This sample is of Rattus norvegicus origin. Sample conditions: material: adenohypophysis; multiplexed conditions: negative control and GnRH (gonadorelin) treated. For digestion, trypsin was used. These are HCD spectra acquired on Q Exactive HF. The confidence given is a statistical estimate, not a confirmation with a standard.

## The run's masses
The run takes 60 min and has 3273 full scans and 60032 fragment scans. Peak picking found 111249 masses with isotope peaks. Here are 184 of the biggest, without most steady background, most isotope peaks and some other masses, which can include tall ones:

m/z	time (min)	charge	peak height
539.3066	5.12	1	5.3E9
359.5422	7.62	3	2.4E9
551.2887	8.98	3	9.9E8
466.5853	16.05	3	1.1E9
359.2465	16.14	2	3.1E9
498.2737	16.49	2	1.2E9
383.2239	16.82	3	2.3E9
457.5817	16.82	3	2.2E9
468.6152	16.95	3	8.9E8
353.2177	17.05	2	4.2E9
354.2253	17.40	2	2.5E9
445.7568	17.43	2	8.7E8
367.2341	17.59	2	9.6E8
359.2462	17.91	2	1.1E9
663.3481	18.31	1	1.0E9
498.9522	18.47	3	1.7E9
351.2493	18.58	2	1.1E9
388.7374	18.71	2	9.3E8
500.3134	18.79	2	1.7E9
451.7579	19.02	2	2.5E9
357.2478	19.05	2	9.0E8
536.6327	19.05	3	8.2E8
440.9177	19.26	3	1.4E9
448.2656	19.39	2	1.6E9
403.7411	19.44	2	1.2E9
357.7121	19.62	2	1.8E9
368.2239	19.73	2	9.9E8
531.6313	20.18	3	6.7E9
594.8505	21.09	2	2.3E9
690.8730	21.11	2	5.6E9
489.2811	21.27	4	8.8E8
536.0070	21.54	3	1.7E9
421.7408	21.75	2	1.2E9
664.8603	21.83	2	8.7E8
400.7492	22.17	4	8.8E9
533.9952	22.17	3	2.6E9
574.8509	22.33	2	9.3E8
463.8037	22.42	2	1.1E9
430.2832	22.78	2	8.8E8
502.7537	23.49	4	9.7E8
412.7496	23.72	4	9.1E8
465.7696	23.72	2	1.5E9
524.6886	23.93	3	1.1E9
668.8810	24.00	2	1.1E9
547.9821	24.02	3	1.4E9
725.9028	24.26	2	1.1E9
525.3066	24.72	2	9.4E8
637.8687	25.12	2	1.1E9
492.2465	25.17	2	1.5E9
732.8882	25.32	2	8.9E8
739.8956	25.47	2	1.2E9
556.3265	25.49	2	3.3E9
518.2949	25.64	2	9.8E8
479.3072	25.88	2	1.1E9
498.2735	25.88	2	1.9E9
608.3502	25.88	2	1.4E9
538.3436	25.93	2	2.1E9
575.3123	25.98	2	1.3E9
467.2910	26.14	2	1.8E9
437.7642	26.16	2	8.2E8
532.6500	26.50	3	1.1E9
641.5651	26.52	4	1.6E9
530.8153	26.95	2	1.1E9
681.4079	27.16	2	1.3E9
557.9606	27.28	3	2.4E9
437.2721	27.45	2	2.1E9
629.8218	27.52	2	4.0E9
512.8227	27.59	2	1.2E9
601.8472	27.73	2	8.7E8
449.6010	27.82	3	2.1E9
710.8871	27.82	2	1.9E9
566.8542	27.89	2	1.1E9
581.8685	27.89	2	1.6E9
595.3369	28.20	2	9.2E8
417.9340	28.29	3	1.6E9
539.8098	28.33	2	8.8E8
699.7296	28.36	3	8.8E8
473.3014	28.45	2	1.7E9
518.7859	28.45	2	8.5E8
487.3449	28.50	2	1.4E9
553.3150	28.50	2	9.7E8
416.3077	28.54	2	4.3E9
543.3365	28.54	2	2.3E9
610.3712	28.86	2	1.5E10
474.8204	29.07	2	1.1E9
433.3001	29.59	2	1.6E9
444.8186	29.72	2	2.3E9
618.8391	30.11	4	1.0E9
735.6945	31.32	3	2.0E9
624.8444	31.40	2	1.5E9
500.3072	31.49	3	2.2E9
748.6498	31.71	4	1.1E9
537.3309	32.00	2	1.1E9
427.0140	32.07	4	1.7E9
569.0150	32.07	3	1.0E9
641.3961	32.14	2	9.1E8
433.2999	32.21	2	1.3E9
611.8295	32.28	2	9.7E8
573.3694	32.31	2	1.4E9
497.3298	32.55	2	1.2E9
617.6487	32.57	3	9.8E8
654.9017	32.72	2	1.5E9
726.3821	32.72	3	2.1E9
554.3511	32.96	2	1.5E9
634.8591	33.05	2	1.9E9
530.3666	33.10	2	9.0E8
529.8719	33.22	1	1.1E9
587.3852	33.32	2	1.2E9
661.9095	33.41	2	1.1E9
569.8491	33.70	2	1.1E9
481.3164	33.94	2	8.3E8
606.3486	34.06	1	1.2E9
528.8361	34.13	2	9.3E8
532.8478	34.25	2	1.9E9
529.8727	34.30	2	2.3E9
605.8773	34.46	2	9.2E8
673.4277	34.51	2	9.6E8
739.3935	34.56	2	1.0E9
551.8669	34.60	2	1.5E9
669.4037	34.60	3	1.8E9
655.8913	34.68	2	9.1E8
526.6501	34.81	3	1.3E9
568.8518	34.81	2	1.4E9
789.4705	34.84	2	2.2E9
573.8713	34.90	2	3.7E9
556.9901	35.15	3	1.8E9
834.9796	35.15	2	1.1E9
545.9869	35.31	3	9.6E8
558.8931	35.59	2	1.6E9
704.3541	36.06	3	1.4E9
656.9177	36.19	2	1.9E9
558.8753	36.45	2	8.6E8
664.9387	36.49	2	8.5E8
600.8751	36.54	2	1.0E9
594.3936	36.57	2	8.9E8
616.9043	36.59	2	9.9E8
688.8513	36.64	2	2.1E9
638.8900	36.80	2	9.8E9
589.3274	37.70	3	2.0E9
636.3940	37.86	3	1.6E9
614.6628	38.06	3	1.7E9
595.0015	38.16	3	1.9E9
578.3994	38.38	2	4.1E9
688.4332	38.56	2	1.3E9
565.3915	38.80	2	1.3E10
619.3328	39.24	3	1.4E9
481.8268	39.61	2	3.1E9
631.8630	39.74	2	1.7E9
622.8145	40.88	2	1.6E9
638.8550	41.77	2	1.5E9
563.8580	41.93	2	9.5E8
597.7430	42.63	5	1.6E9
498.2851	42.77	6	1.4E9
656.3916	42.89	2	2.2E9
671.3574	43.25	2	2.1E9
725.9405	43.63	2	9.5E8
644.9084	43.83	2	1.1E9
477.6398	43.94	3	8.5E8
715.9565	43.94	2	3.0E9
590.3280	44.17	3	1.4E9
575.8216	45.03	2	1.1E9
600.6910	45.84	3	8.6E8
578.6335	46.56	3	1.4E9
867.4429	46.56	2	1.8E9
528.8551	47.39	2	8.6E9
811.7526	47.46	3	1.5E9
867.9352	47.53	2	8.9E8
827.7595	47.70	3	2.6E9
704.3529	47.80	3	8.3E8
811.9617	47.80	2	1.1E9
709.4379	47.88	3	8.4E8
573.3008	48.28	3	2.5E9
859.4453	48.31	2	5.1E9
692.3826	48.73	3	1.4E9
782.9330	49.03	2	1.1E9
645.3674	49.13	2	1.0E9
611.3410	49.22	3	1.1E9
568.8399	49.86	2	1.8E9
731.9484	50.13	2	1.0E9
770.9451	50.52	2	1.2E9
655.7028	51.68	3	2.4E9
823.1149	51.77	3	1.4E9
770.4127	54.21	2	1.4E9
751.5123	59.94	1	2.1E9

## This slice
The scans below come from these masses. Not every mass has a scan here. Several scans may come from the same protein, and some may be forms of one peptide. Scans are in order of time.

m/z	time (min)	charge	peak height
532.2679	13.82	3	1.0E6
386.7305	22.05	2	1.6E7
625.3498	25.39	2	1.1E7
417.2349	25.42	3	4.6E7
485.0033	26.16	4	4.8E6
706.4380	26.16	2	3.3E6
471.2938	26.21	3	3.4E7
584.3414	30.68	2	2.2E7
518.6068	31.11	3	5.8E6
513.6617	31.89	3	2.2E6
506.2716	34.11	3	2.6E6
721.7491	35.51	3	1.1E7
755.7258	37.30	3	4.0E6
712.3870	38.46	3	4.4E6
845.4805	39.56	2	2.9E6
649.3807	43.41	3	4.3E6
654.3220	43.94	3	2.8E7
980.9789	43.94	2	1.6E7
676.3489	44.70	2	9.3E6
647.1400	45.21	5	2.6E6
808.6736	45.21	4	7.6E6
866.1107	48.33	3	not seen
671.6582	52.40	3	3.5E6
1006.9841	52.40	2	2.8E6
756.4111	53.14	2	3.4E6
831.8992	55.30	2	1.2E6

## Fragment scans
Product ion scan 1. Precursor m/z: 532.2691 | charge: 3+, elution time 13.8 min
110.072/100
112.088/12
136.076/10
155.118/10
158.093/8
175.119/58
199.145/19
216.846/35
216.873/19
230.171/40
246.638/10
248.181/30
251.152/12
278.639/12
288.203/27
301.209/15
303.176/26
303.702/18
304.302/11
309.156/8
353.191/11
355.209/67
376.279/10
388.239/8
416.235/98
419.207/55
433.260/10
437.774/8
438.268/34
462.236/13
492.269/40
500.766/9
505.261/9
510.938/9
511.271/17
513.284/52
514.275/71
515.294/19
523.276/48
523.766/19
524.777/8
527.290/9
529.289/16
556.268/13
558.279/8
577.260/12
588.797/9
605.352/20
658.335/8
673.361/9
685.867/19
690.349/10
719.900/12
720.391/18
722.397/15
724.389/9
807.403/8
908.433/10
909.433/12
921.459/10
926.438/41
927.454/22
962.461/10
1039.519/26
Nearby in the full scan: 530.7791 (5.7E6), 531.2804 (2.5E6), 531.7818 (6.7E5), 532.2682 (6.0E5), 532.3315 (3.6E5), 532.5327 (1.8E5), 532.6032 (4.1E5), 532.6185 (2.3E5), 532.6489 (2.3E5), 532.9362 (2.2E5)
Fragment annotation:
  175.12 y1
  419.21 y3
  556.27 y4
  278.64 y4²⁺
  416.24 b2
  513.28 b3
  724.39 b5
  926.44 b7
  1039.52 b8
  588.80 b9²⁺
  158.09 y1-NH3
  355.21 y3-CH4SO
  492.27 y4-CH4SO
  246.64 y4-CH4SO²⁺
  605.35 y5-CH4SO
  921.46 y8-CH4SO
  908.43 b7-H2O
  909.43 b7-NH3
  388.24 a2
  510.94 parent-CH4SO³⁺
  309.16 internal-PPN
  110.07 Imm-H
  112.09 Imm-R-NH3
  230.17 cleaved tag
  511.27 parent-CH4SO³⁺ isotope
Candidate peptides:
1. (tmt)-GEPPNSDLHPM(ox)R (99%)

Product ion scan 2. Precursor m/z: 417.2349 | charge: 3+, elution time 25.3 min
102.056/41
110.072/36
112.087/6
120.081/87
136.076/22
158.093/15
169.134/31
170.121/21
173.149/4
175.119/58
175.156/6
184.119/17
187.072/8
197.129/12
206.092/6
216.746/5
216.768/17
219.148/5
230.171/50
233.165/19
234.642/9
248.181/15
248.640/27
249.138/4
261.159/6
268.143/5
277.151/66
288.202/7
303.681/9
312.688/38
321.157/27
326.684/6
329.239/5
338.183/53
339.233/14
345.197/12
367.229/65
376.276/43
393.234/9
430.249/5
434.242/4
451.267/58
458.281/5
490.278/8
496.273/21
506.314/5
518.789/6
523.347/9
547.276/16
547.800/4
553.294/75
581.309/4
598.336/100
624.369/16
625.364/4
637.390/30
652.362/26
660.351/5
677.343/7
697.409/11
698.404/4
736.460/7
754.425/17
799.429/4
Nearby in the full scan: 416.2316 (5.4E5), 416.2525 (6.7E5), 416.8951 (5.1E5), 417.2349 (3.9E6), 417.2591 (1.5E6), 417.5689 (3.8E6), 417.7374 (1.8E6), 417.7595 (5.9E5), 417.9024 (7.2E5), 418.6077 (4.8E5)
Fragment annotation:
  175.12 y1
  338.18 y2
  451.27 y3
  598.34 y4
  697.41 y5
  754.43 y6
  367.23 b1
  184.12 b1²⁺
  496.27 b2
  248.64 b2²⁺
  553.29 b3
  277.15 b3²⁺
  652.36 b4
  326.68 b4²⁺
  799.43 b5
  158.09 y1-NH3
  321.16 y2-NH3
  434.24 y3-NH3
  581.31 y4-NH3
  268.14 b3-H2O²⁺
  339.23 a1
  624.37 a4
  187.07 internal-EG
  233.17 internal-FI-CO
  261.16 internal-FI
  102.06 Imm-E
  110.07 Imm-H
  112.09 Imm-R-NH3
  120.08 Imm-F
  136.08 Imm-Y
  230.17 cleaved tag
Candidate peptides:
1. (tmt)-HEGVFIYR (99%)

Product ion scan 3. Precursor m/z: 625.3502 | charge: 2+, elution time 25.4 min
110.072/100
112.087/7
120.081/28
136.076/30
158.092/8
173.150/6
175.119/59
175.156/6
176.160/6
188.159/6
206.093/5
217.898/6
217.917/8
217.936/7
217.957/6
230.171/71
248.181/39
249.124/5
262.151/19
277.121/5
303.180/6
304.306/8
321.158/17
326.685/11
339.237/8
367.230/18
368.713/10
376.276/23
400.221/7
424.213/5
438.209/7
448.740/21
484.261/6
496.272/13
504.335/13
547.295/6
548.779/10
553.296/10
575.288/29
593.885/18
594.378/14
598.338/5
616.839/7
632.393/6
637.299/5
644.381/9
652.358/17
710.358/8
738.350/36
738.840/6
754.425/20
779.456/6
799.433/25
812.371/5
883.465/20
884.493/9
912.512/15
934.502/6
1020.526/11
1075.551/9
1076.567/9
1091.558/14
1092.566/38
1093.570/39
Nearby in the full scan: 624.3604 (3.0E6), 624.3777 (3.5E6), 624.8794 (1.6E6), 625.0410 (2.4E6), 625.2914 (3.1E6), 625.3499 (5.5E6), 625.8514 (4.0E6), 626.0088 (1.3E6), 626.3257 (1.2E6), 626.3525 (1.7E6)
The same neutral mass as scan 2, in a different charge state and at about the same time. Recurring here: that scan's b2, b3, b4, b4²⁺, b5, y1, y4 and y6.
Fragment annotation:
  175.12 y1
  598.34 y4
  754.43 y6
  883.47 y7
  367.23 b1
  496.27 b2
  553.30 b3
  652.36 b4
  326.69 b4²⁺
  799.43 b5
  400.22 b5²⁺
  912.51 b6
  158.09 y1-NH3
  321.16 y2-NH3
  339.24 a1
  616.84 parent-NH3²⁺
  110.07 Imm-H
  112.09 Imm-R-NH3
  120.08 Imm-F
  136.08 Imm-Y
  230.17 cleaved tag
Candidate peptides:
1. (tmt)-HEGVFIYR (99%)

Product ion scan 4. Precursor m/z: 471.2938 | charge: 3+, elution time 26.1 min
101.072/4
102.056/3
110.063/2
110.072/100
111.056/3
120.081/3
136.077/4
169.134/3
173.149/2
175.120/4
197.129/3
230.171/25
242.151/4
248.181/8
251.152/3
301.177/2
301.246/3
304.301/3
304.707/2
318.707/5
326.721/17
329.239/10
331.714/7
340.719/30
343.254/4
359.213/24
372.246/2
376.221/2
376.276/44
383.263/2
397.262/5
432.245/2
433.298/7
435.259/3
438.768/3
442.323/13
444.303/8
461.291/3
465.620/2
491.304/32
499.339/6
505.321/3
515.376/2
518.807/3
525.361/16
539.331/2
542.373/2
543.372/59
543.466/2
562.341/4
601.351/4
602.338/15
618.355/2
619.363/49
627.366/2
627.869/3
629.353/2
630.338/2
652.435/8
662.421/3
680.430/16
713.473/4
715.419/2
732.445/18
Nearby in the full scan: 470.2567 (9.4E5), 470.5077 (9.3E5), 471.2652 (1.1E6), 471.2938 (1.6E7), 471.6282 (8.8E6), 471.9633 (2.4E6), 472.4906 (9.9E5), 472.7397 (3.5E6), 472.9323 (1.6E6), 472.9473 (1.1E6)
Fragment annotation:
  376.28 y1
  491.30 y2
  619.36 y3
  732.45 y4
  435.26 y5²⁺
  329.24 b1
  442.32 b2
  543.37 b3
  680.43 b4
  340.72 b4²⁺
  397.26 b5²⁺
  461.29 b6²⁺
  518.81 b7²⁺
  601.35 y3-H2O
  602.34 y3-NH3
  301.18 y3-H2O²⁺
  715.42 y4-NH3
  525.36 b3-H2O
  662.42 b4-H2O
  331.71 b4-H2O²⁺
  301.25 a1
  515.38 a3
  652.44 a4
  465.62 parent-NH3³⁺
  242.15 internal-LQ
  251.15 internal-HL
  101.07 Imm-Q
  110.07 Imm-H
  230.17 cleaved tag
Candidate peptides:
1. (tmt)-VITHLQDK(tmt) (99%)

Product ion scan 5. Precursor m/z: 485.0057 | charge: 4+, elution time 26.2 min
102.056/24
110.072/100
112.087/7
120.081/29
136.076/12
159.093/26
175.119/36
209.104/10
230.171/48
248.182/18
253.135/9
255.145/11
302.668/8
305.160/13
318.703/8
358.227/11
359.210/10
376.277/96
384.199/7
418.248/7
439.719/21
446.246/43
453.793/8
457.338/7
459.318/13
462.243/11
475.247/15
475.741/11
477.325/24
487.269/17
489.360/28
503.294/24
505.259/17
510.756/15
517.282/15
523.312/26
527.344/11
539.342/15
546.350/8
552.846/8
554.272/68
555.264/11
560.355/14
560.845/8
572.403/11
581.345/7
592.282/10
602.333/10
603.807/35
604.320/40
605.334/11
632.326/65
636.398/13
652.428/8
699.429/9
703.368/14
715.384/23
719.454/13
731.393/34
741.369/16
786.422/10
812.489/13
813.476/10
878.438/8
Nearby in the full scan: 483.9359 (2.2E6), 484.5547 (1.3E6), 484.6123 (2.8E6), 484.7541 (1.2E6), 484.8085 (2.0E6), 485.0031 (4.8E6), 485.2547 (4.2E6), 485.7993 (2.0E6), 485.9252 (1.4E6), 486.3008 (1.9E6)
Fragment annotation:
  175.12 y1
  503.29 y4
  384.20 y9³⁺
  359.21 b1
  487.27 b2
  715.38 b4
  786.42 b5
  462.24 b6²⁺
  592.28 b8²⁺
  102.06 Imm-E
  110.07 Imm-H
  112.09 Imm-R-NH3
  230.17 cleaved tag
Candidate peptides:
1. (tmt)-EQLDAHMELHSQLR selected as M+1 (65%)

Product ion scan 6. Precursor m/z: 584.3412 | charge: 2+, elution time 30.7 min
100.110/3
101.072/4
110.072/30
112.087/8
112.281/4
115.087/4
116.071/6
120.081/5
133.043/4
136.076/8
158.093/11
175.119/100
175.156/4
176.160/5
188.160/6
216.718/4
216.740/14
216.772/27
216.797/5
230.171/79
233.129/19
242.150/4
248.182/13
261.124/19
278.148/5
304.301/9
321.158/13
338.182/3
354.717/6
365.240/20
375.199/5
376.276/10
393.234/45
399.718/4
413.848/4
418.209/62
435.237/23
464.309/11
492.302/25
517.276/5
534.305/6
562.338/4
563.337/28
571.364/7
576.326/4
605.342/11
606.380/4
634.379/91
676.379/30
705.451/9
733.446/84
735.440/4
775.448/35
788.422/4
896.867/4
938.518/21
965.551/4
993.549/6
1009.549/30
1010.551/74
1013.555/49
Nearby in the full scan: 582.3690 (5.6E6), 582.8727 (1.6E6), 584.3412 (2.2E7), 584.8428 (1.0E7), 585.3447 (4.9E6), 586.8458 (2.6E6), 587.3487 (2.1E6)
Fragment annotation:
  175.12 y1
  338.18 y2
  435.24 y3
  534.31 y4
  605.34 y5
  676.38 y6
  775.45 y7
  393.23 b1
  492.30 b2
  563.34 b3
  634.38 b4
  733.45 b5
  158.09 y1-NH3
  321.16 y2-NH3
  418.21 y3-NH3
  517.28 y4-NH3
  365.24 a1
  464.31 a2
  606.38 a4
  705.45 a5
  233.13 internal-PY-CO
  242.15 internal-VAA
  261.12 internal-PY
  112.09 Imm-R-NH3
  136.08 Imm-Y
  230.17 cleaved tag
Candidate peptides:
1. (tmt)-YVAAVPYR (99%)

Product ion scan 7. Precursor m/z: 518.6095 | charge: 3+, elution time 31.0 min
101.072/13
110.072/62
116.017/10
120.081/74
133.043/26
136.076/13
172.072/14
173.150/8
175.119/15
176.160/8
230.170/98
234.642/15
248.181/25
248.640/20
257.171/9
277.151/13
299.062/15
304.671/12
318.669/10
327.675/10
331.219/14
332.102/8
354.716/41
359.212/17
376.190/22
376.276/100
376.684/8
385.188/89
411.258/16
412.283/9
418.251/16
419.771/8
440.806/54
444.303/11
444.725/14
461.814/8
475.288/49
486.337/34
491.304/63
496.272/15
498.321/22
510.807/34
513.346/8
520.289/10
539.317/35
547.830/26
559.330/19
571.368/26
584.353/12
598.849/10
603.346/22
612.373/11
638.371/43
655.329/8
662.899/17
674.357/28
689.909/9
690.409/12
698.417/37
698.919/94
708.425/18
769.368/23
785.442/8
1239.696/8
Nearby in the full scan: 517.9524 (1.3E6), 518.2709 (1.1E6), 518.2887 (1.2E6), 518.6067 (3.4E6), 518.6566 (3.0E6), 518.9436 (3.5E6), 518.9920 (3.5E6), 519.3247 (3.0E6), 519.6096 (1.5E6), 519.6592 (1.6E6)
Fragment annotation:
  376.28 y1
  491.30 y2
  638.37 y3
  785.44 y4
  359.21 b1
  496.27 b2
  248.64 b2²⁺
  277.15 b3²⁺
  327.68 b4²⁺
  769.37 b5
  385.19 b5²⁺
  318.67 b4-H2O²⁺
  331.22 a1
  110.07 Imm-H
  120.08 Imm-F
  230.17 cleaved tag
Candidate peptides:
1. (tmt)-EHGTDFFDK(tmt) (90%)

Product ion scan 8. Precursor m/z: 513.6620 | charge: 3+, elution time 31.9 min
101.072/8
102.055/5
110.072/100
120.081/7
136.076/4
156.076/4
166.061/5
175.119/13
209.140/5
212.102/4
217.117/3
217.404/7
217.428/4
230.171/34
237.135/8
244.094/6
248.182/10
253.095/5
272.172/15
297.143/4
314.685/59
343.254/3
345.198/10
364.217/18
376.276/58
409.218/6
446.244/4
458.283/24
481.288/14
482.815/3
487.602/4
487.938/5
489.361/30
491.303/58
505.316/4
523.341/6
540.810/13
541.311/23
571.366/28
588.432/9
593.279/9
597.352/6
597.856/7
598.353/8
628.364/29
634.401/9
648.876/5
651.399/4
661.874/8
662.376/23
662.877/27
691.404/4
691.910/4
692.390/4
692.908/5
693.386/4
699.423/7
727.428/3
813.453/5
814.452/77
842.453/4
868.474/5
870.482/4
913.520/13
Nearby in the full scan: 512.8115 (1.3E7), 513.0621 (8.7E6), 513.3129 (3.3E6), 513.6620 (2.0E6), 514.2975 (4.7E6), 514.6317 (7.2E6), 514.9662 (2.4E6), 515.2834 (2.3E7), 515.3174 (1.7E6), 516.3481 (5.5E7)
Fragment annotation:
  175.12 y1
  272.17 y2
  343.25 b1
  571.37 b3
  634.40 b7²⁺
  102.06 Imm-E
  230.17 cleaved tag
Candidate peptides:
1. (tmt)-IIDK(tmt)PIEPR (90%)
Further peaks fit a co-eluting peptide: (tmt)-DILQDVHDK(tmt) [z=3] - y1 376.28, b2 458.28, y2 491.30, y3 628.36, b4 699.42, y4 727.43, b5 814.45, y5 842.45, b6 913.52

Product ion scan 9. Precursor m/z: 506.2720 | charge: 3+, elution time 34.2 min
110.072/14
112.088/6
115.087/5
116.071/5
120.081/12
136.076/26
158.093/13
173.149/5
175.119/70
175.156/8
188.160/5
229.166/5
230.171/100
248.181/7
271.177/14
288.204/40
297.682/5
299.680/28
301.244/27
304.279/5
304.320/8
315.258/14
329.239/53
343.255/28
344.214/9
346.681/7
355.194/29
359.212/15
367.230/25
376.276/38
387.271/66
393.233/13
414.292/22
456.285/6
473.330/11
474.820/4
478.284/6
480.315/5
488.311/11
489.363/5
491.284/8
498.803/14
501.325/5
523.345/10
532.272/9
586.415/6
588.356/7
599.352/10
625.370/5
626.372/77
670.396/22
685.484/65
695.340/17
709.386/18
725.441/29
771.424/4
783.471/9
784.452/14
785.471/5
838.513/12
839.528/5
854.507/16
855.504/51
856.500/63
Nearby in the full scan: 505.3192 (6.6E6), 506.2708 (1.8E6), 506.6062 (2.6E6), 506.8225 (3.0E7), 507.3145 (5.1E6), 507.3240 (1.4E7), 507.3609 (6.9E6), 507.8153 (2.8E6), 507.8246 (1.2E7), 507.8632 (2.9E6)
Fragment annotation:
  175.12 y1
  288.20 y2
  532.27 y4
  695.34 y5
  367.23 b1
  480.32 b2
  297.68 b3²⁺
  709.39 b4
  355.19 b4²⁺
  158.09 y1-NH3
  271.18 y2-NH3
  346.68 b4-NH3²⁺
  110.07 Imm-H
  112.09 Imm-R-NH3
  136.08 Imm-Y
  230.17 cleaved tag
Candidate peptides:
1. (tmt)-HINDLYEDLR (99%)

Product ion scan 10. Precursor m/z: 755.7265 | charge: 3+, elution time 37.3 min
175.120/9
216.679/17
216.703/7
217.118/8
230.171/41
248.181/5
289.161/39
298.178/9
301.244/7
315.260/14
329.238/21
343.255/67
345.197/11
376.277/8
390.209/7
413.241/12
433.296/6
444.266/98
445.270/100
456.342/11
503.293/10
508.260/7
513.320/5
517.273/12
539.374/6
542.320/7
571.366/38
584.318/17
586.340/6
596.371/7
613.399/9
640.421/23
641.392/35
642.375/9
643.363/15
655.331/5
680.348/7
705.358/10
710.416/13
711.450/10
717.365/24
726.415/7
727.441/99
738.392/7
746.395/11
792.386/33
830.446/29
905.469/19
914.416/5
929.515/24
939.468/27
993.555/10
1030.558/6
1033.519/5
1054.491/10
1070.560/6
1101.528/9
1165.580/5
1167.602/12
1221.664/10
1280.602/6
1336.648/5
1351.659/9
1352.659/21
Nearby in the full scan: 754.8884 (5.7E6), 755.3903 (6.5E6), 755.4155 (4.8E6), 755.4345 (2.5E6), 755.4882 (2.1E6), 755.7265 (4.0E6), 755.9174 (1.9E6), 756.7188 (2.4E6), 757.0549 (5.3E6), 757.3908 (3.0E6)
Fragment annotation:
  175.12 y1
  390.21 y3
  503.29 y4
  705.36 y6
  792.39 y7
  905.47 y8
  1033.52 y9
  517.27 y9²⁺
  717.37 b4
  830.45 b5
  929.52 b6
  1030.56 b7
  508.26 y9-H2O²⁺
  230.17 cleaved tag
Candidate peptides:
1. (tmt)-TQEELVTSNQLSSDLSQR selected as M+1 (98%)

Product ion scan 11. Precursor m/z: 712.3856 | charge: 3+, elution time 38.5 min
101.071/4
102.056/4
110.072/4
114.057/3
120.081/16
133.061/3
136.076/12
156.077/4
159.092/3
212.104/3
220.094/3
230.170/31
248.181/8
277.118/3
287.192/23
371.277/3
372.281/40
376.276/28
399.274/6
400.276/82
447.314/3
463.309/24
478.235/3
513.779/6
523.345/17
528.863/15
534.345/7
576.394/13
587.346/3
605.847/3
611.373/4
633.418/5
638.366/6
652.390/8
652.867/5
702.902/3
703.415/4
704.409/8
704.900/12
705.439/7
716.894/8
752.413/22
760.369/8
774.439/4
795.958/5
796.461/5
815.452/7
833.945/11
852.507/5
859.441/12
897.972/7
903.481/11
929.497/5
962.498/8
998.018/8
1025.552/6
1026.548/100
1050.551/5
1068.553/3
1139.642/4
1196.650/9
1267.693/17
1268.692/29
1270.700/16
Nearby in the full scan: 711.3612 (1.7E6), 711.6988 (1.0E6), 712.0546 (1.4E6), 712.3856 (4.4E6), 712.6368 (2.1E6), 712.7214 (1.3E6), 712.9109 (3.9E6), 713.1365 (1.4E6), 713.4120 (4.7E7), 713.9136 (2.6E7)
Fragment annotation:
  376.28 y1
  447.31 y2
  534.35 y3
  633.42 y4
  638.37 y10²⁺
  760.37 b5
  859.44 b6
  102.06 Imm-E
  120.08 Imm-F
  230.17 cleaved tag
Candidate peptides:
1. (tmt)-ETEGNVPPAETFVSAK(tmt) selected as M+1 (65%)

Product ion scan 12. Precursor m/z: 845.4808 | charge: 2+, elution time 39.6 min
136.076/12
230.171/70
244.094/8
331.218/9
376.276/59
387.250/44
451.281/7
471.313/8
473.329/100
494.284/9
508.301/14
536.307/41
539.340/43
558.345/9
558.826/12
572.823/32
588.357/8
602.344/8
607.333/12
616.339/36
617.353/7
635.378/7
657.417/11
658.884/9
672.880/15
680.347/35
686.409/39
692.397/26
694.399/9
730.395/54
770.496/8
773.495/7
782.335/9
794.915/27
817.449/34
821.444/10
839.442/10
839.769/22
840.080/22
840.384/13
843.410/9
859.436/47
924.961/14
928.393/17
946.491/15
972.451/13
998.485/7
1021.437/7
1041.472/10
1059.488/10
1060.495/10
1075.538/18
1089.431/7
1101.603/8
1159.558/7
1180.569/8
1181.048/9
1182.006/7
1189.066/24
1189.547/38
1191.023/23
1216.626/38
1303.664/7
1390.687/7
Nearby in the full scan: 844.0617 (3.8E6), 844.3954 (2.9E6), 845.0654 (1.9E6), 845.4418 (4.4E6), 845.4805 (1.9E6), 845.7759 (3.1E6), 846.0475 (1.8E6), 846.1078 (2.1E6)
Fragment annotation:
  376.28 y1
  473.33 y2
  588.36 y3
  471.31 b3
  558.35 b4
  657.42 b5
  770.50 b6
  1101.60 b9
  1216.63 b10
  230.17 cleaved tag
Candidate peptides:
1. (tmt)-GALSVISEDDPK(tmt) selected as M+1 (99%)

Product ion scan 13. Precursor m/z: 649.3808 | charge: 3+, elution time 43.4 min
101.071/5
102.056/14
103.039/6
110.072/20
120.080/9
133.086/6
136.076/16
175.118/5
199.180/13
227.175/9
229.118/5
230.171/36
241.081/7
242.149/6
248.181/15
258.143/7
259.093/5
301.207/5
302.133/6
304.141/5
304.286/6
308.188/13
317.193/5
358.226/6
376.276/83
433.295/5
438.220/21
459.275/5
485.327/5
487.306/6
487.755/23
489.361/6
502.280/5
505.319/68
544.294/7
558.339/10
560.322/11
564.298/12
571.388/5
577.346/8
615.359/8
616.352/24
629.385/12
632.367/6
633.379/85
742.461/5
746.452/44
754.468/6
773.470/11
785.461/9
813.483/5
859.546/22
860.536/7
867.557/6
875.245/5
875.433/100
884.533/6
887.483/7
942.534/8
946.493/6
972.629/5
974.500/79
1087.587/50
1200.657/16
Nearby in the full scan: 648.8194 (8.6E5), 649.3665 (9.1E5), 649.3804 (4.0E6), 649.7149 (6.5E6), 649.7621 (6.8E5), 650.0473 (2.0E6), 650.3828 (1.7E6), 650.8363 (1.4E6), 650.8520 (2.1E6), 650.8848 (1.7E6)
Fragment annotation:
  376.28 y1
  505.32 y2
  633.38 y3
  317.19 y3²⁺
  746.45 y4
  859.55 y5
  972.63 y6
  358.23 b1
  459.28 b2
  560.32 b3
  875.43 b6
  974.50 b7
  1087.59 b8
  1200.66 b9
  487.31 y2-H2O
  615.36 y3-H2O
  616.35 y3-NH3
  308.19 y3-H2O²⁺
  199.18 internal-LL-CO
  227.18 internal-LL
  229.12 internal-EV
  241.08 internal-EE-H2O
  242.15 internal-IQ
  259.09 internal-EE
  101.07 Imm-Q
  102.06 Imm-E
  230.17 cleaved tag
Candidate peptides:
1. (tmt)-QTTGEEVLLIQEK(tmt) (99%)

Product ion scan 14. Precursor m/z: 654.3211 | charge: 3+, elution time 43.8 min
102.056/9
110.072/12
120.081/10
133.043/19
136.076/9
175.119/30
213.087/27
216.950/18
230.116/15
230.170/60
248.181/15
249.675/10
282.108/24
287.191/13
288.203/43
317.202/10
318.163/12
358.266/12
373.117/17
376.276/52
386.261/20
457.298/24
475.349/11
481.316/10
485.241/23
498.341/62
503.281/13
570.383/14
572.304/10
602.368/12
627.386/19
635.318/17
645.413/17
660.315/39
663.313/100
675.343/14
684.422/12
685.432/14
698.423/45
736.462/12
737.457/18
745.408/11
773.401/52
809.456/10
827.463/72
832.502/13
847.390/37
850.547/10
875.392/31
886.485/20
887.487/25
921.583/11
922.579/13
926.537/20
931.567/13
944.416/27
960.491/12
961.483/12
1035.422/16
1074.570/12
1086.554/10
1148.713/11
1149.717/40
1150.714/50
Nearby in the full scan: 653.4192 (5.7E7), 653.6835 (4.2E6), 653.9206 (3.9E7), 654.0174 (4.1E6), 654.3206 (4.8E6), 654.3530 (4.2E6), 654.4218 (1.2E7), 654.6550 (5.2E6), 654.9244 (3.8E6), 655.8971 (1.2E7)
Fragment annotation:
  175.12 y1
  288.20 y2
  498.34 y4
  249.68 y4²⁺
  627.39 y5
  698.42 y6
  827.46 y7
  926.54 y8
  1086.55 y9
  317.20 b1
  503.28 b2
  663.31 b3
  875.39 b5
  1035.42 b6
  481.32 y4-NH3
  809.46 y7-H2O
  635.32 a3
  373.12 internal-C(cam)PD
  102.06 Imm-E
  133.04 Imm-C(cam)
  230.17 cleaved tag
Candidate peptides:
1. (tmt)-SWC(cam)PDC(cam)VEAEPIIR (99%)
Further peaks fit a co-eluting peptide: (tmt)-DNSNIILLGDSQGDLR [z=3] - b4 660.32, y6 675.34, b5 773.40, y8 847.39, b6 886.49

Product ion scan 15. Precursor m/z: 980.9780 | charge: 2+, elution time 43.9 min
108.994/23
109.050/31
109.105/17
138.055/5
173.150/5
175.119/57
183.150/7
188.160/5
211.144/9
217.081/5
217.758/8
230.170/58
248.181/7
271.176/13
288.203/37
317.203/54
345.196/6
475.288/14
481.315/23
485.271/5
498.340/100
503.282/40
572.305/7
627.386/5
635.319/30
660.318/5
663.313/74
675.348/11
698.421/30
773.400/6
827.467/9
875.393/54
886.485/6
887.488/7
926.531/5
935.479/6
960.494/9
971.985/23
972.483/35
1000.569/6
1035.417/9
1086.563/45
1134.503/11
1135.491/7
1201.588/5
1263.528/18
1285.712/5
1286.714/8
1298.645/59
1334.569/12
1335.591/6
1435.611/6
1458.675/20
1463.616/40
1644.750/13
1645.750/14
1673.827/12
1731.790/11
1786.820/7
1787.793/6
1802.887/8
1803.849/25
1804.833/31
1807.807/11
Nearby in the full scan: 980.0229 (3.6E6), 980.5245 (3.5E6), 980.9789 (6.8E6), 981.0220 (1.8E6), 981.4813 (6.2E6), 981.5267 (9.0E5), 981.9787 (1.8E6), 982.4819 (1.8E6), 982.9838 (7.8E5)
Same neutral mass as scan 14, in a different charge state and at about the same time. The peaks in common include scan 14's y1, y2, y4, y5, y6, y7, y8 and y9.
Fragment annotation:
  175.12 y1
  288.20 y2
  498.34 y4
  627.39 y5
  698.42 y6
  827.47 y7
  926.53 y8
  1086.56 y9
  1201.59 y10
  1298.65 y11
  1458.68 y12
  1644.75 y13
  317.20 b1
  503.28 b2
  663.31 b3
  875.39 b5
  1035.42 b6
  1134.50 b7
  1263.53 b8
  1334.57 b9
  1463.62 b10
  271.18 y2-NH3
  481.32 y4-NH3
  485.27 b2-H2O
  475.29 a2
  635.32 a3
  1435.61 a10
  183.15 internal-PI-CO
  211.14 internal-PI
  230.17 cleaved tag
  1645.75 y13 isotope
Candidate peptides:
1. (tmt)-SWC(cam)PDC(cam)VEAEPIIR (99%)
Further peaks fit a co-eluting peptide: (tmt)-DNSNIILLGDSQGDLR [z=2] - b4 660.32, y6 675.35, b5 773.40, b6 886.49

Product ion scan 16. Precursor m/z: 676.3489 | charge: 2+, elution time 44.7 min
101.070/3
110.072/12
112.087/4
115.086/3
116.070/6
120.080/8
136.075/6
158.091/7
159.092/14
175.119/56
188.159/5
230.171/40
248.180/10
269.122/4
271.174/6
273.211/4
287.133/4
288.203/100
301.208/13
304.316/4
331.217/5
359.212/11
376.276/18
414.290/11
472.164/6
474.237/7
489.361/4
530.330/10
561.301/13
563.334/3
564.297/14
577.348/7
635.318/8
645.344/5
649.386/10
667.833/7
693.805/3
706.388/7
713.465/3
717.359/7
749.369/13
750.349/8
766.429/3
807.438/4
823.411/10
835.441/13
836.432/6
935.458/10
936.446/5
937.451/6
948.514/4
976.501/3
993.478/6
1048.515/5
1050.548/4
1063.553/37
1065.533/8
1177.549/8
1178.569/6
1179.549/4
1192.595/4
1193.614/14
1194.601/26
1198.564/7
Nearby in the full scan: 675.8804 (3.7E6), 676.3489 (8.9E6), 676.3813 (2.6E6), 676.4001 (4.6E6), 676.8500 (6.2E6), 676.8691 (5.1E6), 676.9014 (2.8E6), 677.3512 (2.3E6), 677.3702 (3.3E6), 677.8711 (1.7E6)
Fragment annotation:
  175.12 y1
  717.36 y5
  993.48 y7
  359.21 b1
  635.32 b3
  749.37 b4
  935.46 b5
  1048.52 b6
  158.09 y1-NH3
  287.13 y2-NH3
  331.22 a1
  667.83 parent-NH3²⁺
  112.09 Imm-R-NH3
  120.08 Imm-F
  159.09 Imm-W
  230.17 cleaved tag
Candidate peptides:
1. (tmt)-EFENWLER (99%)

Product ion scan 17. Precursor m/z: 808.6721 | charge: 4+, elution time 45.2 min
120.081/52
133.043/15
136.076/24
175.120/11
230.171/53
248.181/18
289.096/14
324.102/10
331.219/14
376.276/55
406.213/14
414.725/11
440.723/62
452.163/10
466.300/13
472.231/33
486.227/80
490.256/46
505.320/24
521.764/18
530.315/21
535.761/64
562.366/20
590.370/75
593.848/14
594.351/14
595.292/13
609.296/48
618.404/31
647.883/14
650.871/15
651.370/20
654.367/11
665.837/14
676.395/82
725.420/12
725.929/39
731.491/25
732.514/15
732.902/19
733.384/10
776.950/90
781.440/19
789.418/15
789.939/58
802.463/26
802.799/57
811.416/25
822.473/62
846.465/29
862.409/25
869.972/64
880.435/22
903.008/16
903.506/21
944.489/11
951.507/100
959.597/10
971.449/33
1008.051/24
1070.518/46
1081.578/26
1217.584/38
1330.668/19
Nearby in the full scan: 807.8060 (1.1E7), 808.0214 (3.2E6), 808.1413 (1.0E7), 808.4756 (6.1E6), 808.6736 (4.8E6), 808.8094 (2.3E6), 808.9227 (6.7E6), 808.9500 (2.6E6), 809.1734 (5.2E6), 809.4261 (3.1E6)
Fragment annotation:
  376.28 y1
  725.42 y3
  822.47 y4
  590.37 y5²⁺
  647.88 y6²⁺
  676.40 y7²⁺
  725.93 y8²⁺
  869.97 y10²⁺
  951.51 y11²⁺
  1008.05 y12²⁺
  1081.58 y13²⁺
  466.30 b2
  811.42 b5
  406.21 b5²⁺
  971.45 b6
  486.23 b6²⁺
  1070.52 b7
  535.76 b7²⁺
  1217.58 b8
  609.30 b8²⁺
  1330.67 b9
  665.84 b9²⁺
  781.44 y9-NH3²⁺
  289.10 internal-C(cam)Q
  324.10 internal-YC(cam)
  452.16 internal-YC(cam)Q
  530.32 internal-GDK(tmt)
  120.08 Imm-F
  133.04 Imm-C(cam)
  136.08 Imm-Y
  230.17 cleaved tag
Candidate peptides:
1. (tmt)-HVTEDC(cam)VFIYC(cam)QVGDK(tmt)PYWK(tmt) (99%)

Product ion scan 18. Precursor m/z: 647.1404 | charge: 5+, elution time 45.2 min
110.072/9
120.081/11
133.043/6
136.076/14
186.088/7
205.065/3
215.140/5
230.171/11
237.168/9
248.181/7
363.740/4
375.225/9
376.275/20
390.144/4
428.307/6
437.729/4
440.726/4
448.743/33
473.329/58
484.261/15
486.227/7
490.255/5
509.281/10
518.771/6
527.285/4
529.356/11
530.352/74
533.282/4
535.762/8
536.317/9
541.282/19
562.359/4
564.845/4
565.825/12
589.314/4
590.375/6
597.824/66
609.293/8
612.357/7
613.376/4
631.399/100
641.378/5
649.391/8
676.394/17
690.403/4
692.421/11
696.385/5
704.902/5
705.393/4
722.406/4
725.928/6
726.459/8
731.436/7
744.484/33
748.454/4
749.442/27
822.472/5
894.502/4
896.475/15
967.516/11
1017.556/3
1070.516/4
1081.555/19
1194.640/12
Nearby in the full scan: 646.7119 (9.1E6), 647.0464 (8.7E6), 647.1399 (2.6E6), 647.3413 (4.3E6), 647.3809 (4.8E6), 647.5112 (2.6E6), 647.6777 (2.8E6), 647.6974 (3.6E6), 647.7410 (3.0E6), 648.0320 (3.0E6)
The same neutral mass as scan 17, at another charge and at about the same time. The peaks in common include scan 17's b7, b7²⁺, b8²⁺, y1, y4, y5²⁺, y7²⁺ and y8²⁺.
Fragment annotation:
  376.28 y1
  562.36 y2
  822.47 y4
  590.38 y5²⁺
  676.39 y7²⁺
  725.93 y8²⁺
  696.39 b4
  486.23 b6²⁺
  1070.52 b7
  535.76 b7²⁺
  609.29 b8²⁺
  110.07 Imm-H
  120.08 Imm-F
  133.04 Imm-C(cam)
  136.08 Imm-Y
  230.17 cleaved tag
Candidate peptides:
1. (tmt)-HVTEDC(cam)VFIYC(cam)QVGDK(tmt)PYWK(tmt) (90%)
Further peaks fit a co-eluting peptide: (tmt)-VVTYGM(ox)ANLLTGPK(tmt) [z=3] - b2 428.31, y2 473.33, b3 529.36, y3 530.35, y4 631.40, b4 692.42, y5 744.48, b5 749.44, b6 896.48, b7 967.52, b8 1081.56, b9 1194.64

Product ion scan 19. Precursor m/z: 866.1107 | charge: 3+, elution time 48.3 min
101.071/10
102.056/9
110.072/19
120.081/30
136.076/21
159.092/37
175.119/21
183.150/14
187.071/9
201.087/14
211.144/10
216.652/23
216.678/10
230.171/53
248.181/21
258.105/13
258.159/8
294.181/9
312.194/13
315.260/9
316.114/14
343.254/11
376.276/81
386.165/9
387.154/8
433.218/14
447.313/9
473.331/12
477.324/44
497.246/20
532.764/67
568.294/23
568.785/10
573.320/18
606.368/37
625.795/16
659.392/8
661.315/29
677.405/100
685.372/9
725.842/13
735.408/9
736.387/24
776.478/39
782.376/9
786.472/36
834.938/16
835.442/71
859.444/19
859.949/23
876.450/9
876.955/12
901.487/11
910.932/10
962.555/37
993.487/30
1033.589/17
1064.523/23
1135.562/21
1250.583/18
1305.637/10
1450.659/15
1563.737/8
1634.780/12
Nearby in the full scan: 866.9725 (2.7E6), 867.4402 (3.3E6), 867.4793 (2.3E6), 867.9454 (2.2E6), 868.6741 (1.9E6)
Fragment annotation:
  376.28 y1
  477.32 y2
  606.37 y3
  677.41 y4
  776.48 y5
  962.56 y6
  1033.59 y7
  573.32 b3
  736.39 b4
  993.49 b6
  1064.52 b7
  1135.56 b8
  1250.58 b9
  1450.66 b11
  1563.74 b12
  1634.78 b13
  659.39 y4-H2O
  187.07 internal-AD
  201.09 internal-AE
  316.11 internal-DAE
  386.17 internal-QAAD
  387.15 internal-ADAE
  101.07 Imm-Q
  102.06 Imm-E
  136.08 Imm-Y
  159.09 Imm-W
  230.17 cleaved tag
Candidate peptides:
1. (tmt)-SQQYEQAADAELAWVAETK(tmt) (90%)

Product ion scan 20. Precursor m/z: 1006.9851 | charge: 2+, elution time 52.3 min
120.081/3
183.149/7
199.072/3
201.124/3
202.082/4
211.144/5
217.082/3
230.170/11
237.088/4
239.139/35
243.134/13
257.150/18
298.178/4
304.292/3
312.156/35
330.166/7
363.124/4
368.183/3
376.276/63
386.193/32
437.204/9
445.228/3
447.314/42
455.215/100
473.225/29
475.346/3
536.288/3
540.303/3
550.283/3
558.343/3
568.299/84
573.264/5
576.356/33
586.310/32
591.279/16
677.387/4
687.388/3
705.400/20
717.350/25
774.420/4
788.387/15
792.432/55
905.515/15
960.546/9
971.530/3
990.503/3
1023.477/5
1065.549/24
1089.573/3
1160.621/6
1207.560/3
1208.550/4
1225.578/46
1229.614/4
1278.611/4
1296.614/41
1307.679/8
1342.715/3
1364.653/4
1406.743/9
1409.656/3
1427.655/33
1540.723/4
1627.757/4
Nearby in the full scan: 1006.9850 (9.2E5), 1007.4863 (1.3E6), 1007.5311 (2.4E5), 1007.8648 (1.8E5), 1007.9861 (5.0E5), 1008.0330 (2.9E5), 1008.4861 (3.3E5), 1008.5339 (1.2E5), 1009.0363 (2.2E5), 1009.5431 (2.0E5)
Fragment annotation:
  376.28 y1
  447.31 y2
  576.36 y3
  705.40 y4
  792.43 y5
  905.52 y6
  1065.55 y7
  1225.58 y8
  1296.61 y9
  1427.66 y10
  257.15 b2
  386.19 b3
  473.23 b4
  586.31 b5
  717.35 b6
  788.39 b7
  558.34 y3-H2O
  687.39 y4-H2O
  774.42 y5-H2O
  1207.56 y8-H2O
  1208.55 y8-NH3
  1278.61 y9-H2O
  1409.66 y10-H2O
  239.14 b2-H2O
  368.18 b3-H2O
  455.22 b4-H2O
  568.30 b5-H2O
  445.23 a4
  199.07 internal-ES-H2O
  201.12 internal-SI
  217.08 internal-ES
  243.13 internal-LE
  312.16 internal-LES-H2O
  330.17 internal-LES
  230.17 cleaved tag
Candidate peptides:
1. (ac)-TLESIMAC(cam)C(cam)LSEEAK(tmt) (99%)

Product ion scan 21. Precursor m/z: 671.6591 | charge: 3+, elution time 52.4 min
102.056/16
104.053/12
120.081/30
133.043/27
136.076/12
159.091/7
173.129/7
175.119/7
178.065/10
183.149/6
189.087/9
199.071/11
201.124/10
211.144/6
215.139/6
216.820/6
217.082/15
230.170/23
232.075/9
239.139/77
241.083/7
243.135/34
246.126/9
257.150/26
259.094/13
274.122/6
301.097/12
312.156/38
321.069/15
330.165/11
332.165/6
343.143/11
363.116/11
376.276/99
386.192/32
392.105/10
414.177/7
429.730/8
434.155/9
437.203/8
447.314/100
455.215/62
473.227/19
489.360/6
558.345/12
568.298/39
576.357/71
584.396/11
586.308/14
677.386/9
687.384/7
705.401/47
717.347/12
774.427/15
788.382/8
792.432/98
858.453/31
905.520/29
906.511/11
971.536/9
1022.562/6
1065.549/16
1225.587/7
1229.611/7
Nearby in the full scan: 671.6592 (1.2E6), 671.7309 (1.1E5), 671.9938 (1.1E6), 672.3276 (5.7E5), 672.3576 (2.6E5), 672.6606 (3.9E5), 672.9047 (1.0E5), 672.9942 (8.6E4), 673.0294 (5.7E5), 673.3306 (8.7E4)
The same neutral mass as scan 20, at another charge and at about the same time. Recurring here: that scan's y1, y2, y3, y4, y5, y6, y7 and y8.
Fragment annotation:
  376.28 y1
  447.31 y2
  576.36 y3
  705.40 y4
  792.43 y5
  905.52 y6
  1065.55 y7
  1225.59 y8
  257.15 b2
  386.19 b3
  473.23 b4
  586.31 b5
  717.35 b6
  788.38 b7
  558.35 y3-H2O
  687.38 y4-H2O
  774.43 y5-H2O
  239.14 b2-H2O
  455.22 b4-H2O
  568.30 b5-H2O
  173.13 internal-SI-CO
  189.09 internal-ES-CO
  199.07 internal-ES-H2O
  201.12 internal-SI
  215.14 internal-LE-CO
  217.08 internal-ES
  232.08 internal-AC(cam)
  241.08 internal-EE-H2O
  243.14 internal-LE
  246.13 internal-C(cam)L-CO
  259.09 internal-EE
  274.12 internal-C(cam)L
  312.16 internal-LES-H2O
  321.07 internal-C(cam)C(cam)
  330.17 internal-LES
  332.17 internal-SIM
  363.12 internal-MAC(cam)
  392.11 internal-AC(cam)C(cam)
  434.16 internal-C(cam)C(cam)L
  102.06 Imm-E
  104.05 Imm-M
  133.04 Imm-C(cam)
  230.17 cleaved tag
Candidate peptides:
1. (ac)-TLESIMAC(cam)C(cam)LSEEAK(tmt) (99%)

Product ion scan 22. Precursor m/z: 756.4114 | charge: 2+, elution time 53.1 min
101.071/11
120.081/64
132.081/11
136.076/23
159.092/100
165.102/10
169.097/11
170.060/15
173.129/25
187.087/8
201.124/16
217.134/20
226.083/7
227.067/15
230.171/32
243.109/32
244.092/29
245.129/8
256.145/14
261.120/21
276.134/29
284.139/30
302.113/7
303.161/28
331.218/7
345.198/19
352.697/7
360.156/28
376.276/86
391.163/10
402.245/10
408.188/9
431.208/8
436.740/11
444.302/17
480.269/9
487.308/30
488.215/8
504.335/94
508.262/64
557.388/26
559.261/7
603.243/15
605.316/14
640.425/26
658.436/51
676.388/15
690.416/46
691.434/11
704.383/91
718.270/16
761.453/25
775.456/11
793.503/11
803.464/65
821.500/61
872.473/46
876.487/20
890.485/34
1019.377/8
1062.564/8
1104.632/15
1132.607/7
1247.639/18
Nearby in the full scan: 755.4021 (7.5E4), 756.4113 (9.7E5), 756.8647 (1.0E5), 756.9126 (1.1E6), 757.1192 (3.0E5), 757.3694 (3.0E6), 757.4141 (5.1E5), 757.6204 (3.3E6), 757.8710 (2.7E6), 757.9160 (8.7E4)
Fragment annotation:
  261.12 y2
  408.19 y3
  331.22 b1
  444.30 b2
  557.39 b3
  658.44 b4
  821.50 b5
  1104.63 b7
  243.11 y2-H2O
  244.09 y2-NH3
  391.16 y3-NH3
  640.43 b4-H2O
  793.50 a5
  431.21 internal-PWF
  101.07 Imm-Q
  120.08 Imm-F
  136.08 Imm-Y
  159.09 Imm-W
  230.17 cleaved tag
Candidate peptides:
1. (tmt)-TIITYPWFQN (99%)

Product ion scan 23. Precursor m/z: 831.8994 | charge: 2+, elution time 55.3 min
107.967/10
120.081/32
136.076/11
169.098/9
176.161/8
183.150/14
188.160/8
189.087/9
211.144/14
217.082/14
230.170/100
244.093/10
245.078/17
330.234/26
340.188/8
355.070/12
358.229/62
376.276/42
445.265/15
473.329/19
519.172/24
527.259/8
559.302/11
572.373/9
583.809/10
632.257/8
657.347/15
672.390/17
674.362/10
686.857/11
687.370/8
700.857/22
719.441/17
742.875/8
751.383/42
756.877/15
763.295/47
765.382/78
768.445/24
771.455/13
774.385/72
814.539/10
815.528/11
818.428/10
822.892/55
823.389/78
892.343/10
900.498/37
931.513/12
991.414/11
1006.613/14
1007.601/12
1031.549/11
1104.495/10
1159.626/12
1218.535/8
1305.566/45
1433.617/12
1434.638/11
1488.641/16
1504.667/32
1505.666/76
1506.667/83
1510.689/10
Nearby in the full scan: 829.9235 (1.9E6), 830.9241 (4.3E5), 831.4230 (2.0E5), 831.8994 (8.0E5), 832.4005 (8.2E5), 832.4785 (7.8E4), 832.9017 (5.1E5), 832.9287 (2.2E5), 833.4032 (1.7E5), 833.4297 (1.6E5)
Fragment annotation:
  519.17 y4
  632.26 y5
  763.30 y6
  892.34 y7
  991.41 y8
  1104.50 y9
  1218.54 y10
  1305.57 y11
  358.23 b1
  445.27 b2
  559.30 b3
  672.39 b4
  771.46 b5
  900.50 b6
  1031.55 b7
  330.23 a1
  822.89 parent-H2O²⁺
  823.39 parent-NH3²⁺
  120.08 Imm-F
  230.17 cleaved tag
Candidate peptides:
1. (tmt)-QSNLVEMIFSED plus a sodium ion in place of a proton (+21.982 Da), site not determined (90%)

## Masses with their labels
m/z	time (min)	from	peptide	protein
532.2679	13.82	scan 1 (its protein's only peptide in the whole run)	(tmt)-GEPPNSDLHPM(ox)R	Stk25 (rests on one peptide)
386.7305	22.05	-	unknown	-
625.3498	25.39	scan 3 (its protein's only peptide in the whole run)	(tmt)-HEGVFIYR	Fbll1 (rests on one peptide)
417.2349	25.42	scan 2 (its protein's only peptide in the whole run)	(tmt)-HEGVFIYR	Fbll1 (rests on one peptide)
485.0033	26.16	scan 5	(tmt)-EQLDAHMELHSQLR selected as M+1 (uncertain)	Macf1, if the peptide is right
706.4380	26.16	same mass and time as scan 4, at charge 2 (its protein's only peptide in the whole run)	(tmt)-VITHLQDK(tmt)	Golga1 (rests on one peptide)
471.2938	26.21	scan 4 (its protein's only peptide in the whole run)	(tmt)-VITHLQDK(tmt)	Golga1 (rests on one peptide)
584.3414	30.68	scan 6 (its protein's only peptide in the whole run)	(tmt)-YVAAVPYR	Dhcr7 (rests on one peptide)
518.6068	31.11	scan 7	(tmt)-EHGTDFFDK(tmt)	Abraxas2
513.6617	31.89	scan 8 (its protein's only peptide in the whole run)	(tmt)-IIDK(tmt)PIEPR	Ehhadh (rests on one peptide)
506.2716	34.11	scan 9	(tmt)-HINDLYEDLR	Macf1
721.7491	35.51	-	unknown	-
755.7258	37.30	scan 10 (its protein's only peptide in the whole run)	(tmt)-TQEELVTSNQLSSDLSQR selected as M+1	Golga1 (rests on one peptide)
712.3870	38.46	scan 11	(tmt)-ETEGNVPPAETFVSAK(tmt) selected as M+1 (uncertain)	Macf1, if the peptide is right
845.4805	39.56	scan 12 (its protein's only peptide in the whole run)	(tmt)-GALSVISEDDPK(tmt) selected as M+1	Fhip2a (rests on one peptide)
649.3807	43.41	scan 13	(tmt)-QTTGEEVLLIQEK(tmt)	Macf1
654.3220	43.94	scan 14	(tmt)-SWC(cam)PDC(cam)VEAEPIIR	Txndc17
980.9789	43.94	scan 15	(tmt)-SWC(cam)PDC(cam)VEAEPIIR	Txndc17
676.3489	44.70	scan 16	(tmt)-EFENWLER	Macf1
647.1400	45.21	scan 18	(tmt)-HVTEDC(cam)VFIYC(cam)QVGDK(tmt)PYWK(tmt)	Txndc17
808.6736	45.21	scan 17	(tmt)-HVTEDC(cam)VFIYC(cam)QVGDK(tmt)PYWK(tmt)	Txndc17
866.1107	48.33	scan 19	(tmt)-SQQYEQAADAELAWVAETK(tmt)	Macf1
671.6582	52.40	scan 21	(ac)-TLESIMAC(cam)C(cam)LSEEAK(tmt)	Gnaq
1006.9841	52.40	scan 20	(ac)-TLESIMAC(cam)C(cam)LSEEAK(tmt)	Gnaq
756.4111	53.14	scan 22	(tmt)-TIITYPWFQN	Gnaq
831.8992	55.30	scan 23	(tmt)-QSNLVEMIFSED and a sodium ion in place of a proton (+21.982 Da), position not fixed by the fragments	Txndc17

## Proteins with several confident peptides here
- Scans 4 and 10: 2 peptides of Golgin subfamily A member 1 (Golga1, A6JEW1). These scans cover residues 212-229 and 292-299 of its 758 residues.
- Scans 9, 13, 16 and 19: 4 peptides of Microtubule-actin cross-linking factor 1 (Macf1, D3ZHV2). These scans cover residues 98-107, 1826-1833, 3565-3577 and 3715-3733 of its 5430 residues. Scans 5 and 11 may belong here too.
- Scans 14, 15, 17, 18 and 23: 3 peptides of Thioredoxin domain-containing protein 17 (Txndc17, B0K010). These scans cover residues 41-54, 59-78 and 112-123 of its 123 residues.
- Scans 20, 21 and 22: 2 peptides of Guanine nucleotide-binding protein G(q) subunit alpha (Gnaq, P82471). These scans cover residues 2-16 and 257-266 of its 359 residues.